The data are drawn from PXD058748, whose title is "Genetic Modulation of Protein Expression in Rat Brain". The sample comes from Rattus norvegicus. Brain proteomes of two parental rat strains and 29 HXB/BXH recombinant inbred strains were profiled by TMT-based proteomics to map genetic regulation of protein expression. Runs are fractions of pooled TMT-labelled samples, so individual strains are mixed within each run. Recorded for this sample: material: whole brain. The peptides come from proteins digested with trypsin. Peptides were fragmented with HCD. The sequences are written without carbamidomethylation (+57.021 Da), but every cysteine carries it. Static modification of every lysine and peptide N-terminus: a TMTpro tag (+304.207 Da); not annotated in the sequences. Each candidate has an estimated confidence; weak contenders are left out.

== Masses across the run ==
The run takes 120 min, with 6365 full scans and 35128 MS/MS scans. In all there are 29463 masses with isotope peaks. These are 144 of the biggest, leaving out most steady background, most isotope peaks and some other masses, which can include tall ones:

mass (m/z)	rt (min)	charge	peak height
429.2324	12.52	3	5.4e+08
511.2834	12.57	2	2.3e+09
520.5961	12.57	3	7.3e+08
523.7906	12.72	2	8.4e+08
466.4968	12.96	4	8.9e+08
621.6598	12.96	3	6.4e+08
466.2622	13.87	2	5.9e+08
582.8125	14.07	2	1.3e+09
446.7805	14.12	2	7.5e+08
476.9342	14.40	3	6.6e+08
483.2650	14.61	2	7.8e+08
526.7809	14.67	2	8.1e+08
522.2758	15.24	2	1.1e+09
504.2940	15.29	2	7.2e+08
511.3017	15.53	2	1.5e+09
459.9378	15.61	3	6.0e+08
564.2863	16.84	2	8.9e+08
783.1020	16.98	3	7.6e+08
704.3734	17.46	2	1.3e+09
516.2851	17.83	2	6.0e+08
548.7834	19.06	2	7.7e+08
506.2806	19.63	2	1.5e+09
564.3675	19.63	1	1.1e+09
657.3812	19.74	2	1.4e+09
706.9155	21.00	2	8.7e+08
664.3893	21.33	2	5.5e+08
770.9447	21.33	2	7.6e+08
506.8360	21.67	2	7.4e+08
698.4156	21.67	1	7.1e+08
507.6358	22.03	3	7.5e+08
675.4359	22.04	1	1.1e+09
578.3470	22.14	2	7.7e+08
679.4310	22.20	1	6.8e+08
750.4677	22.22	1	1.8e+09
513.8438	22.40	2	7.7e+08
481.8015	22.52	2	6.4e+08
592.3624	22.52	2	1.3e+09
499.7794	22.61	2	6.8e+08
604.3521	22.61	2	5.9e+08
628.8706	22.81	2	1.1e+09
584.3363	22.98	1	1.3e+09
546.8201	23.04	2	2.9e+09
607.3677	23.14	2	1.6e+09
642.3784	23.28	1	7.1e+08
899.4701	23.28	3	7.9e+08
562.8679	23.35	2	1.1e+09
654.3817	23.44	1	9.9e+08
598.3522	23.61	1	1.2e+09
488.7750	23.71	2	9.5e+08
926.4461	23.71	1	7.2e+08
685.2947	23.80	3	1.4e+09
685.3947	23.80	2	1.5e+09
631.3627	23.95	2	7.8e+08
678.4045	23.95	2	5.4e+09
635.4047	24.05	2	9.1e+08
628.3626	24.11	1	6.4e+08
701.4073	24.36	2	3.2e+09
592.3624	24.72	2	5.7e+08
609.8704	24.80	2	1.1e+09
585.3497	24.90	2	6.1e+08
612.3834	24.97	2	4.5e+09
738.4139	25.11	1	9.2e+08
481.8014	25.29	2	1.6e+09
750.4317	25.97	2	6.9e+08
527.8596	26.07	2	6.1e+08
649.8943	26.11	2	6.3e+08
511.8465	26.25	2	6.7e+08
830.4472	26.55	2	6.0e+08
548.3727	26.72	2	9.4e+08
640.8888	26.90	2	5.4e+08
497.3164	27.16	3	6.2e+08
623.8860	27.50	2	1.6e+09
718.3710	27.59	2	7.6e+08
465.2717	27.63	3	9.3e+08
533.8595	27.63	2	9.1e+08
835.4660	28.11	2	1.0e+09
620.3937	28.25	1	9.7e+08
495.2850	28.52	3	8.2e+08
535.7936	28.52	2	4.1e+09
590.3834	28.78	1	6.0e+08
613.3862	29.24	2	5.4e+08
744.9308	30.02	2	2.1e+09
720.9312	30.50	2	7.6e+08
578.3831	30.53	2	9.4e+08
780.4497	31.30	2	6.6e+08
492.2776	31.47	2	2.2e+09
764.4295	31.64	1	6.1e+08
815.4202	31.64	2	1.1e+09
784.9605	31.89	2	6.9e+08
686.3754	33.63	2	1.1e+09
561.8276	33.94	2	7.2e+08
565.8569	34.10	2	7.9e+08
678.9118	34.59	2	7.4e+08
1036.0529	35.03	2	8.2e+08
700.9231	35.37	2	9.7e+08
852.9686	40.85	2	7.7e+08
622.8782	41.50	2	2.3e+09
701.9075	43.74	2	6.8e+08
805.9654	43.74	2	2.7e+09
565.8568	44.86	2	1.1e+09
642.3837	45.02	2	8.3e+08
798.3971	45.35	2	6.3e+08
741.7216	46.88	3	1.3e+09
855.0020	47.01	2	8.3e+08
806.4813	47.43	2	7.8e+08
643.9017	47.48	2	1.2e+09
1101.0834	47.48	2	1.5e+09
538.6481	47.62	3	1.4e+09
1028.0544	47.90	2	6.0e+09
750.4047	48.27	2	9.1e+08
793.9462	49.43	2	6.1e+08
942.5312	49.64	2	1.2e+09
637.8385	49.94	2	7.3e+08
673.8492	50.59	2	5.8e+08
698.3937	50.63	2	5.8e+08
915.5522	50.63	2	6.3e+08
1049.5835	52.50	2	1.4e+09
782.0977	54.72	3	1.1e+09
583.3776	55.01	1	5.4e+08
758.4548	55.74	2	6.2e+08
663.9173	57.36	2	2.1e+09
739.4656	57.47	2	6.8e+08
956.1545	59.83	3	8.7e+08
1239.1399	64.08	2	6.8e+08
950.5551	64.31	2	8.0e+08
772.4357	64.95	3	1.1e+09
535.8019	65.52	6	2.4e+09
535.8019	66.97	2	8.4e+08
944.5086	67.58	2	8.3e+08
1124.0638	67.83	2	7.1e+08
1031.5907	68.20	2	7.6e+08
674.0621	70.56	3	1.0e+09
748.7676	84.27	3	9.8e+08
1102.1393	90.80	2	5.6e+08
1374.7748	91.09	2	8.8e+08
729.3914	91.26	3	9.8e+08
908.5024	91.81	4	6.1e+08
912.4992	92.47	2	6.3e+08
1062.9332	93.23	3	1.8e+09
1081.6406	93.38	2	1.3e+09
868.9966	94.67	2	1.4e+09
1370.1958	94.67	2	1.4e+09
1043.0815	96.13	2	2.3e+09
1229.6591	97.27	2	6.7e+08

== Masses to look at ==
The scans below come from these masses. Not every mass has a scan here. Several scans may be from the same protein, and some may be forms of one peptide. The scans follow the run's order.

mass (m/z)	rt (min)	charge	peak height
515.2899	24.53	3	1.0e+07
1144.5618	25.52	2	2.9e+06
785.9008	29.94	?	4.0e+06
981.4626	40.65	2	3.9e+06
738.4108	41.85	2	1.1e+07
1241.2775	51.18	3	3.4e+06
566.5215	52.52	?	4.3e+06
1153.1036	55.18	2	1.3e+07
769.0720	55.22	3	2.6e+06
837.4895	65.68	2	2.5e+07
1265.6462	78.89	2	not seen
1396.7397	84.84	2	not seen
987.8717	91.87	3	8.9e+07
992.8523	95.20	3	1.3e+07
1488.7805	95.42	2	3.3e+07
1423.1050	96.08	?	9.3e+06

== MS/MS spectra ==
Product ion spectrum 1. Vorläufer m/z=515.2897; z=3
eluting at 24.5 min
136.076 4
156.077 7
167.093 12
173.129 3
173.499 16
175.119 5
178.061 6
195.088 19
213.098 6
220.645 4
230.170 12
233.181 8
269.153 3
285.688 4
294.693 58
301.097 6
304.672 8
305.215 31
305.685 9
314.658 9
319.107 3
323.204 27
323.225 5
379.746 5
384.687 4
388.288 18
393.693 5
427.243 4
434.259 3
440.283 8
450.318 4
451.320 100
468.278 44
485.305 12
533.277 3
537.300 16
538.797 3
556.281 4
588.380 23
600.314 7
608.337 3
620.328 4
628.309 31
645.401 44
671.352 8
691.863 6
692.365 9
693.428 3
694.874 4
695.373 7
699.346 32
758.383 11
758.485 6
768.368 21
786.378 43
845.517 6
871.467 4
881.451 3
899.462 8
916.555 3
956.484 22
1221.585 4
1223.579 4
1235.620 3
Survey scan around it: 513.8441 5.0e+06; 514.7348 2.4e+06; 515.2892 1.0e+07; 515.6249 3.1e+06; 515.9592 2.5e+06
Peptide matches:
1. YCASLGHK (prob. 0.99)
Assigned peaks:
451.320 → y1+
588.380 → y2+
294.693 → y2++
645.401 → y3+
323.204 → y3++
758.485 → y4+
379.746 → y4++
845.517 → y5+
916.555 → y6+
538.797 → y7++
468.278 → b1+
628.309 → b2+
699.346 → b3+
786.378 → b4+
899.462 → b5+
956.484 → b6+
768.368 → b4-H2O+
881.451 → b5-H2O+
440.283 → a1+
600.314 → a2+
671.352 → a3+
758.383 → a4+
871.467 → a5+
167.093 → GH-CO internal
195.088 → GH internal
301.097 → CAS-H2O internal
319.107 → CAS internal
136.076 → Imm-Y
305.215 → intact tag

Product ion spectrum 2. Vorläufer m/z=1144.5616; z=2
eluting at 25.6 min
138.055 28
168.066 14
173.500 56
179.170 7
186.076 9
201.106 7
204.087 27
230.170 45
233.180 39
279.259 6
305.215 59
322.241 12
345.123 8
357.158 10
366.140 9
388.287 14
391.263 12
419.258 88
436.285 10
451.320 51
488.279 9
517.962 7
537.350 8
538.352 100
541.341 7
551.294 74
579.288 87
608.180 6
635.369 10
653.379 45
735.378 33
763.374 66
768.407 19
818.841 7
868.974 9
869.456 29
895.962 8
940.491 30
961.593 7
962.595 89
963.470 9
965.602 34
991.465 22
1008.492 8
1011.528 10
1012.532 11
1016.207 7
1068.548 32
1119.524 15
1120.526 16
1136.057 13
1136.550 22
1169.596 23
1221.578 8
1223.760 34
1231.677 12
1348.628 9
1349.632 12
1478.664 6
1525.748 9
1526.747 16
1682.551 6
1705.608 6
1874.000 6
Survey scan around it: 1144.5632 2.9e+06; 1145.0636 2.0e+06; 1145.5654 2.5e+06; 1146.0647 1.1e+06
Peptide matches:
1. NCPSPMQTGAATDDSK (prob. 0.99)
Assigned peaks:
451.320 → y1+
538.352 → y2+
653.379 → y3+
768.407 → y4+
869.456 → y5+
940.491 → y6+
1011.528 → y7+
1068.548 → y8+
1169.596 → y9+
1525.748 → y12+
419.258 → b1+
579.288 → b2+
763.374 → b4+
991.465 → b6+
1119.524 → b7+
1348.628 → b10+
635.369 → y3-H2O+
391.263 → a1+
551.294 → a2+
735.378 → a4+
963.470 → a6+
1136.057 → p-NH3++
345.123 → CPS internal
357.158 → PMQ internal
305.215 → intact tag
1012.532 → y7+ 13C
1120.526 → b7+ 13C
1136.550 → p-NH3++ 13C
1349.632 → b10+ 13C
1526.747 → y12+ 13C

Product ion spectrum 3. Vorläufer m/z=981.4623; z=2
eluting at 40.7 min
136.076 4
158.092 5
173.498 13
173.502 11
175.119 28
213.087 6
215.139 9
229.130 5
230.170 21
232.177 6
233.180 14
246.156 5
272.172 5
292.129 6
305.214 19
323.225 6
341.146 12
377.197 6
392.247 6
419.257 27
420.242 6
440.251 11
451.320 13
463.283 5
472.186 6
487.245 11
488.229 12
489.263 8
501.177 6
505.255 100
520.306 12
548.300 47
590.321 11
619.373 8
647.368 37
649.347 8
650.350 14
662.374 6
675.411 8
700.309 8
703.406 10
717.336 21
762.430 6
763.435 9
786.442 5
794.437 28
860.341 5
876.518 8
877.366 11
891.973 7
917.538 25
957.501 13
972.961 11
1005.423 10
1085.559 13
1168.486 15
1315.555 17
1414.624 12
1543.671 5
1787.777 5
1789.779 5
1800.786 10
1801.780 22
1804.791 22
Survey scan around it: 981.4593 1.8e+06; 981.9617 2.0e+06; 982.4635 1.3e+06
Peptide matches:
1. NEVFYQCPDQMAR (prob. 0.99)
Assigned peaks:
175.119 → y1+
246.156 → y2+
377.197 → y3+
505.255 → y4+
717.336 → y6+
877.366 → y7+
1005.423 → y8+
1168.486 → y9+
1315.555 → y10+
1414.624 → y11+
1543.671 → y12+
419.257 → b1+
548.300 → b2+
647.368 → b3+
794.437 → b4+
957.501 → b5+
1085.559 → b6+
158.092 → y1-NH3+
229.130 → y2-NH3+
487.245 → y4-H2O+
488.229 → y4-NH3+
700.309 → y6-NH3+
860.341 → y7-NH3+
520.306 → a2+
619.373 → a3+
213.087 → PD internal
292.129 → YQ internal
341.146 → PDQ internal
472.186 → PDQM internal
501.177 → QCPD internal
136.076 → Imm-Y
305.214 → intact tag

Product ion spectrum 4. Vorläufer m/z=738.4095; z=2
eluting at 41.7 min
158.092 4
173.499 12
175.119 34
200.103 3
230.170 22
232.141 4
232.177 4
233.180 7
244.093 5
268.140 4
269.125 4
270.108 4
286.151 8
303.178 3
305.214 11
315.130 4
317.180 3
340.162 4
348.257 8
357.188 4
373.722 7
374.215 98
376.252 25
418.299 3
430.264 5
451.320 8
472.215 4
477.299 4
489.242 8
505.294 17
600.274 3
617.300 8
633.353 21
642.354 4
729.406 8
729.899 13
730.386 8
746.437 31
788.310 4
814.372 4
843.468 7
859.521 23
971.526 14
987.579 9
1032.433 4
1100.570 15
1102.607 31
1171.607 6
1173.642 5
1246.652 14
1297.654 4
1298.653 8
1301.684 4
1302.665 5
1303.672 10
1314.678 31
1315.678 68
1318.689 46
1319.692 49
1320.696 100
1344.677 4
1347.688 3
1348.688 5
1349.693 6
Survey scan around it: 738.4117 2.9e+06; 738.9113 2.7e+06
Peptide matches:
1. AEQLLQDAQR (prob. 0.99)
Assigned peaks:
175.119 → y1+
303.178 → y2+
374.215 → y3+
489.242 → y4+
617.300 → y5+
730.386 → y6+
843.468 → y7+
971.526 → y8+
1100.570 → y9+
376.252 → b1+
505.294 → b2+
633.353 → b3+
746.437 → b4+
859.521 → b5+
987.579 → b6+
1102.607 → b7+
1173.642 → b8+
158.092 → y1-NH3+
286.151 → y2-NH3+
357.188 → y3-NH3+
472.215 → y4-NH3+
600.274 → y5-NH3+
348.257 → a1+
477.299 → a2+
729.406 → p-H2O++
729.899 → p-NH3++
200.103 → AQ internal
244.093 → QD internal
315.130 → QDA internal
305.214 → intact tag

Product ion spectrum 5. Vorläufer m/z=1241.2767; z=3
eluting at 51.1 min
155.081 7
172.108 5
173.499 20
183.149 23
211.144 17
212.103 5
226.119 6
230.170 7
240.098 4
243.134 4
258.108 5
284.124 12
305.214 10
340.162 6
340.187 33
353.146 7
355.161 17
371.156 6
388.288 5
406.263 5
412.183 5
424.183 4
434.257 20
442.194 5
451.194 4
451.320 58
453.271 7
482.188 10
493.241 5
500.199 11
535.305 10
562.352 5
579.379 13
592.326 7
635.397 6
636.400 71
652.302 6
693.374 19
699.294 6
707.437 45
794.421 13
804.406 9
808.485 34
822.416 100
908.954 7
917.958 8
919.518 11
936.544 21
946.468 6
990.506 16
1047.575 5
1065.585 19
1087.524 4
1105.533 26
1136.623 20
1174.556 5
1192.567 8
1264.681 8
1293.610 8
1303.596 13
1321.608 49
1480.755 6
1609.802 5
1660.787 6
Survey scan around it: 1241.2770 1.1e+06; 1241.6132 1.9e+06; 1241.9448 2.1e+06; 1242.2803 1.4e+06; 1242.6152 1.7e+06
Peptide matches:
1. ETGTEPADSEPLELGGPGAESEQAEQTAGQK (prob. 0.99)
Assigned peaks:
451.320 → y1+
579.379 → y2+
636.400 → y3+
707.437 → y4+
808.485 → y5+
936.544 → y6+
1065.585 → y7+
1136.623 → y8+
1264.681 → y9+
1480.755 → y11+
1609.802 → y12+
917.958 → y15++
946.468 → y16++
434.257 → b1+
535.305 → b2+
592.326 → b3+
693.374 → b4+
822.416 → b5+
990.506 → b7+
1105.533 → b8+
1192.567 → b9+
1321.608 → b10+
1660.787 → b13+
562.352 → y2-NH3+
919.518 → y6-NH3+
1047.575 → y7-H2O+
908.954 → y15-H2O++
804.406 → b5-H2O+
1087.524 → b8-H2O+
1174.556 → b9-H2O+
1303.596 → b10-H2O+
406.263 → a1+
794.421 → a5+
1293.610 → a10+
155.081 → GP internal
183.149 → PL-CO internal
211.144 → PL internal
212.103 → GGP internal
226.119 → PGA internal
240.098 → EQ-H2O internal
243.134 → LE internal
258.108 → EQ internal
284.124 → PAD internal
340.187 → EPL internal
355.161 → PGAE internal
371.156 → PADS internal
442.194 → PGAES internal
453.271 → PLEL internal
500.199 → PADSE internal
305.214 → intact tag

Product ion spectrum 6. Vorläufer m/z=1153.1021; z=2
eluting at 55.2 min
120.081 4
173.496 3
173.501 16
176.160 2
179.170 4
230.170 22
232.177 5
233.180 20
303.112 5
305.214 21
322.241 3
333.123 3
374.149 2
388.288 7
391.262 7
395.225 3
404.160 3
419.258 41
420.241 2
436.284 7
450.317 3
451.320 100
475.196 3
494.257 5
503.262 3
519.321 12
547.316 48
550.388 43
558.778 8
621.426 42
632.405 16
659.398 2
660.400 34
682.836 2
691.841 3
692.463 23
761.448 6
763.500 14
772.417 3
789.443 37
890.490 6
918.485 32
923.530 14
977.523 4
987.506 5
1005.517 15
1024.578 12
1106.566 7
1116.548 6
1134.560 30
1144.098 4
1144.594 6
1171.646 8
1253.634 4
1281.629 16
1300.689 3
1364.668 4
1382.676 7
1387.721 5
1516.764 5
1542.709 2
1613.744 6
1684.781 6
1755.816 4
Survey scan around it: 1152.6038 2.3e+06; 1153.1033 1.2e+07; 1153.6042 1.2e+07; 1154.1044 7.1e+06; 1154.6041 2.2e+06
Peptide matches:
1. NQLEESEFTCAAAVK (prob. 0.99)
Assigned peaks:
451.320 → y1+
550.388 → y2+
621.426 → y3+
692.463 → y4+
763.500 → y5+
923.530 → y6+
1024.578 → y7+
1171.646 → y8+
1300.689 → y9+
1387.721 → y10+
1516.764 → y11+
419.258 → b1+
547.316 → b2+
660.400 → b3+
789.443 → b4+
918.485 → b5+
1005.517 → b6+
1134.560 → b7+
1281.629 → b8+
1382.676 → b9+
1542.709 → b10+
1613.744 → b11+
1684.781 → b12+
1755.816 → b13+
772.417 → b4-NH3+
987.506 → b6-H2O+
1116.548 → b7-H2O+
1364.668 → b9-H2O+
391.262 → a1+
519.321 → a2+
632.405 → a3+
761.448 → a4+
890.490 → a5+
977.523 → a6+
1106.566 → a7+
1253.634 → a8+
1144.098 → p-H2O++
1144.594 → p-NH3++
303.112 → CAA internal
333.123 → TCA internal
374.149 → CAAA internal
404.160 → TCAA internal
120.081 → Imm-F
305.214 → intact tag

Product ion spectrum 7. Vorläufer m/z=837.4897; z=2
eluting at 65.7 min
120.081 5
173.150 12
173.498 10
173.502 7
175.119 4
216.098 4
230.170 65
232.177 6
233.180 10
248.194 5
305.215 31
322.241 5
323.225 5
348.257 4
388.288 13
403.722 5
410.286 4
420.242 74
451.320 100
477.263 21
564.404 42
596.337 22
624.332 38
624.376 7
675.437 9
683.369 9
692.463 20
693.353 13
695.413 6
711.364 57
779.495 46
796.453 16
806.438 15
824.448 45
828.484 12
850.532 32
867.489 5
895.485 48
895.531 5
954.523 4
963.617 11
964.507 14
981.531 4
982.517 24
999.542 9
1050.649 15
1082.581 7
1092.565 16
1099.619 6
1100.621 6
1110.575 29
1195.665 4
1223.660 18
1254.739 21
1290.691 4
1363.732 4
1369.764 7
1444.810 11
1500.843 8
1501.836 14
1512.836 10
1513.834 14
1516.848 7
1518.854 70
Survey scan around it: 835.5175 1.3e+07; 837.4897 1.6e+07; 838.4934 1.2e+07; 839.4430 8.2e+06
Peptide matches:
1. DGFSLASQLK (prob. 0.99)
Assigned peaks:
451.320 → y1+
564.404 → y2+
692.463 → y3+
779.495 → y4+
850.532 → y5+
963.617 → y6+
1050.649 → y7+
1254.739 → y9+
420.242 → b1+
477.263 → b2+
624.332 → b3+
711.364 → b4+
824.448 → b5+
895.485 → b6+
982.517 → b7+
1110.575 → b8+
1223.660 → b9+
675.437 → y3-NH3+
693.353 → b4-H2O+
806.438 → b5-H2O+
964.507 → b7-H2O+
1092.565 → b8-H2O+
596.337 → a3+
683.369 → a4+
796.453 → a5+
867.489 → a6+
954.523 → a7+
1082.581 → a8+
1195.665 → a9+
828.484 → p-H2O++
216.098 → SQ internal
120.081 → Imm-F
305.215 → intact tag

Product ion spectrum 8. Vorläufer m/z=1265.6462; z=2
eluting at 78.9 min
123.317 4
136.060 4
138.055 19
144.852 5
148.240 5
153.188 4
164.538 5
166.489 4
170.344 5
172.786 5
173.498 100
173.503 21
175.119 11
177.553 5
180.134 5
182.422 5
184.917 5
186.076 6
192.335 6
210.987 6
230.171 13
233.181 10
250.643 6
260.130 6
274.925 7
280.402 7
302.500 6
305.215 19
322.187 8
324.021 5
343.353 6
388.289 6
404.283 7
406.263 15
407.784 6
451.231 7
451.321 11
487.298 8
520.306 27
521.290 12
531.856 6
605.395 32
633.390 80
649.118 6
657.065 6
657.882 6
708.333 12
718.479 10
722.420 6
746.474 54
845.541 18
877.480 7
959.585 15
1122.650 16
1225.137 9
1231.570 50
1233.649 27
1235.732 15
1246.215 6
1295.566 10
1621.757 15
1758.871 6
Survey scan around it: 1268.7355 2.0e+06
Peptide matches:
1. TNLIVNYLPQNM(ox)TQEEFR (prob. 0.99)
Assigned peaks:
175.119 → y1+
322.187 → y2+
451.231 → y3+
708.333 → y5+
1295.566 → y10+
406.263 → b1+
520.306 → b2+
633.390 → b3+
746.474 → b4+
845.541 → b5+
959.585 → b6+
1122.650 → b7+
1235.732 → b8+
1231.570 → y10-CH4SO+
1621.757 → y13-CH4SO+
605.395 → a3+
718.479 → a4+
1233.649 → p-CH4SO++
305.215 → intact tag

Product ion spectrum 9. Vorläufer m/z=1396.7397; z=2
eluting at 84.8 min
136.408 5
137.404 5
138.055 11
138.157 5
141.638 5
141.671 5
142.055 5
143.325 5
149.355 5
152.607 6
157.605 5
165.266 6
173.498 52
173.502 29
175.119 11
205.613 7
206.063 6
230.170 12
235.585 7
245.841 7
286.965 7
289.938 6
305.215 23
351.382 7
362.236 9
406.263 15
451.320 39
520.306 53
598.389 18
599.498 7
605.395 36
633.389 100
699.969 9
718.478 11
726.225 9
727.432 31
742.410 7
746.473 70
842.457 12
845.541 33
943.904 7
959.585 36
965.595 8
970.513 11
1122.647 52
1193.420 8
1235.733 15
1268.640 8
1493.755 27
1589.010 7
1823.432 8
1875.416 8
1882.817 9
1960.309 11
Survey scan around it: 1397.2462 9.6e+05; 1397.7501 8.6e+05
Peptide matches:
1. TNLIVNYLPQNM(ox)TQDEFK (prob. 0.99)
Assigned peaks:
451.320 → y1+
598.389 → y2+
727.432 → y3+
842.457 → y4+
970.513 → y5+
406.263 → b1+
520.306 → b2+
633.389 → b3+
746.473 → b4+
845.541 → b5+
959.585 → b6+
1122.647 → b7+
1235.733 → b8+
1268.640 → y8-CH4SO+
1493.755 → y10-CH4SO+
605.395 → a3+
718.478 → a4+
305.215 → intact tag

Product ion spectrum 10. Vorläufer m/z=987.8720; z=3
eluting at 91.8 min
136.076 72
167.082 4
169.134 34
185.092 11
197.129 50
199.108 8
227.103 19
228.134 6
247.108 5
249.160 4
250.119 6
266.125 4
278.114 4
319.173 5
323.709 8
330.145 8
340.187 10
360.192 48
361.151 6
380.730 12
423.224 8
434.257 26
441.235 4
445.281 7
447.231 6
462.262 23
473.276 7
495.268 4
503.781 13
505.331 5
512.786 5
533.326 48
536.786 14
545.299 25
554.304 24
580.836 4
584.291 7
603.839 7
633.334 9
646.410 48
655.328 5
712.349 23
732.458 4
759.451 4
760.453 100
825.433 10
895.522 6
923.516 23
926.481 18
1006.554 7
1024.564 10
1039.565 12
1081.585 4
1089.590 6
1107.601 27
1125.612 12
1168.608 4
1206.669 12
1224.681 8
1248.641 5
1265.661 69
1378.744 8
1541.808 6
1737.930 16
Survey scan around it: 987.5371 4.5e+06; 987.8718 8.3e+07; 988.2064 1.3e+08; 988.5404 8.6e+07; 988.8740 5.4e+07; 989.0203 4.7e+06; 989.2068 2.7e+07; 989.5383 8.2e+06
Peptide matches:
1. EVLNYTTVPVYLPEITIGAHQGSR (prob. 0.99)
Assigned peaks:
319.173 → y3+
447.231 → y4+
584.291 → y5+
655.328 → y6+
712.349 → y7+
825.433 → y8+
926.481 → y9+
1039.565 → y10+
1168.608 → y11+
1265.661 → y12+
633.334 → y12++
1378.744 → y13+
1541.808 → y14+
1737.930 → y16+
434.257 → b1+
533.326 → b2+
646.410 → b3+
760.453 → b4+
923.516 → b5+
1024.564 → b6+
1125.612 → b7+
1224.681 → b8+
1248.641 → y12-NH3+
1006.554 → b6-H2O+
1107.601 → b7-H2O+
1206.669 → b8-H2O+
505.331 → a2+
732.458 → a4+
895.522 → a5+
169.134 → VP-CO internal
197.129 → VP internal
199.108 → PE-CO internal
227.103 → PE internal
228.134 → LN internal
250.119 → NY-CO internal
266.125 → HQ internal
278.114 → NY internal
340.187 → LPE internal
360.192 → PVY internal
441.235 → PEIT internal
473.276 → PVYL internal
136.076 → Imm-Y

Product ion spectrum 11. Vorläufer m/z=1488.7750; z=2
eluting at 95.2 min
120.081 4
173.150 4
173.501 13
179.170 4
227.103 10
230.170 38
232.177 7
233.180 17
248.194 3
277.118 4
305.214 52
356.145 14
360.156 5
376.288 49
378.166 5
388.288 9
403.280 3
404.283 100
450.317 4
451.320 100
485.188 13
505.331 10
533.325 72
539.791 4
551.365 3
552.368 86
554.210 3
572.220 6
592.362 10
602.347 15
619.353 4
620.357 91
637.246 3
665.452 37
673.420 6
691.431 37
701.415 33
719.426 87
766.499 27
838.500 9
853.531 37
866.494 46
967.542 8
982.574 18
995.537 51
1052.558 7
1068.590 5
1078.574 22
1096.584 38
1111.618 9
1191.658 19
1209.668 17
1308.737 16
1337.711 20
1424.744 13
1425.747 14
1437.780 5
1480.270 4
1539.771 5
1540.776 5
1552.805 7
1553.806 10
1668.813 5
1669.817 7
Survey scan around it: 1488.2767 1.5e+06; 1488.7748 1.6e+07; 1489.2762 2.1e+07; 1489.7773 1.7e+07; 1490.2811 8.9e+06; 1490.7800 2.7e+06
Peptide matches:
1. VESVFETLVEDSPEEESTLTK (prob. 0.99)
Assigned peaks:
451.320 → y1+
552.368 → y2+
665.452 → y3+
766.499 → y4+
853.531 → y5+
982.574 → y6+
1111.618 → y7+
1337.711 → y9+
1424.744 → y10+
1539.771 → y11+
1668.813 → y12+
404.283 → b1+
533.325 → b2+
620.357 → b3+
719.426 → b4+
866.494 → b5+
995.537 → b6+
1096.584 → b7+
1209.668 → b8+
1308.737 → b9+
1437.780 → b10+
1552.805 → b11+
602.347 → b3-H2O+
701.415 → b4-H2O+
1078.574 → b7-H2O+
1191.658 → b8-H2O+
376.288 → a1+
505.331 → a2+
592.362 → a3+
691.431 → a4+
838.500 → a5+
967.542 → a6+
1068.590 → a7+
1480.270 → p-NH3++
227.103 → PE internal
277.118 → FE internal
356.145 → PEE internal
360.156 → FET-H2O internal
378.166 → FET internal
485.188 → PEEE internal
572.220 → PEEES internal
120.081 → Imm-F
305.214 → intact tag
1425.747 → y10+ 13C
1540.776 → y11+ 13C
1553.806 → b11+ 13C
1669.817 → y12+ 13C

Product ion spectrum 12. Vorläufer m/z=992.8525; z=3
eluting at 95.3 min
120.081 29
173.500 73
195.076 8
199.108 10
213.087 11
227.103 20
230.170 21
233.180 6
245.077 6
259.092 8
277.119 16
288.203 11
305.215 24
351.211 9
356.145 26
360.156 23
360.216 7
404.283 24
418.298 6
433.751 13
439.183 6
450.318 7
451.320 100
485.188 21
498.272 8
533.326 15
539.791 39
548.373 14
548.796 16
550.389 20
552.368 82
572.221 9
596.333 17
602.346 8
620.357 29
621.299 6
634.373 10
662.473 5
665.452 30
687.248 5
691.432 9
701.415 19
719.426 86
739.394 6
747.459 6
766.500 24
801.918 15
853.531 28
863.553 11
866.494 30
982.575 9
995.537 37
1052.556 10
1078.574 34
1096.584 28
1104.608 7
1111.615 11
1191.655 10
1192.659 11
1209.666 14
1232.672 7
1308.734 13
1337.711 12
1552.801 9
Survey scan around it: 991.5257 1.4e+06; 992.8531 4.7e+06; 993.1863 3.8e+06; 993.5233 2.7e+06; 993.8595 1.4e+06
The same neutral mass as scan 11, in a different charge state and at about the same time. The peaks in common include scan 11's y1+, y2+, y3+, y4+, y5+, y6+, y7+ and y9+.
Peptide matches:
1. VESVFETLVEDSPEEESTLTK (prob. 0.99)
Assigned peaks:
451.320 → y1+
552.368 → y2+
665.452 → y3+
766.500 → y4+
853.531 → y5+
982.575 → y6+
1111.615 → y7+
1337.711 → y9+
404.283 → b1+
533.326 → b2+
620.357 → b3+
719.426 → b4+
866.494 → b5+
995.537 → b6+
1096.584 → b7+
1209.666 → b8+
1308.734 → b9+
1552.801 → b11+
602.346 → b3-H2O+
701.415 → b4-H2O+
1078.574 → b7-H2O+
1191.655 → b8-H2O+
691.432 → a4+
199.108 → PE-CO internal
227.103 → PE internal
245.077 → ED internal
259.092 → EE internal
277.119 → FE internal
356.145 → PEE internal
485.188 → PEEE internal
572.221 → PEEES internal
120.081 → Imm-F
305.215 → intact tag
1192.659 → b8-H2O+ 13C

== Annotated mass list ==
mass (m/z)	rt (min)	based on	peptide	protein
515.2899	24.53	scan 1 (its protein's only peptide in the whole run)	YCASLGHK	Setd7 (rests on one peptide)
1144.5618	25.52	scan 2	NCPSPMQTGAATDDSK	Elavl4
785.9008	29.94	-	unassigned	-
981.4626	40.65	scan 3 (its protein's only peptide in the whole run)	NEVFYQCPDQMAR	Fbxo3 (rests on one peptide)
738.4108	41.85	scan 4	AEQLLQDAQR	Lamb2
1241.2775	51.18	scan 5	ETGTEPADSEPLELGGPGAESEQAEQTAGQK	a variant or close relative of Hyou1
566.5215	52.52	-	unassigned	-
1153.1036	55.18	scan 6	NQLEESEFTCAAAVK	Myo18a
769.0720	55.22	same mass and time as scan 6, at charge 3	NQLEESEFTCAAAVK	Myo18a
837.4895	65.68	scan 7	DGFSLASQLK	Myo18a
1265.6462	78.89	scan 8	TNLIVNYLPQNM(ox)TQEEFR	Elavl4
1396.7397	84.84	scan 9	TNLIVNYLPQNM(ox)TQDEFK	a variant or close relative of Elavl4
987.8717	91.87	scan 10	EVLNYTTVPVYLPEITIGAHQGSR	Ndufa10
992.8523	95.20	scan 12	VESVFETLVEDSPEEESTLTK	Hyou1
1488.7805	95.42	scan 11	VESVFETLVEDSPEEESTLTK	Hyou1
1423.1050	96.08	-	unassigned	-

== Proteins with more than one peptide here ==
- Scans 2, 8 and 9: 3 peptides of ELAV-like protein 4 (Elavl4, O09032) or of its close relatives.
- Scans 5, 11 and 12: 2 peptides of Hypoxia up-regulated protein 1 (Hyou1, Q63617) or of its close relatives.
- Scans 6 and 7: 2 peptides of Unconventional myosin-XVIIIa (Myo18a, D3ZFD0). These scans cover residues 358-367 and 1680-1694 of its 2044 residues.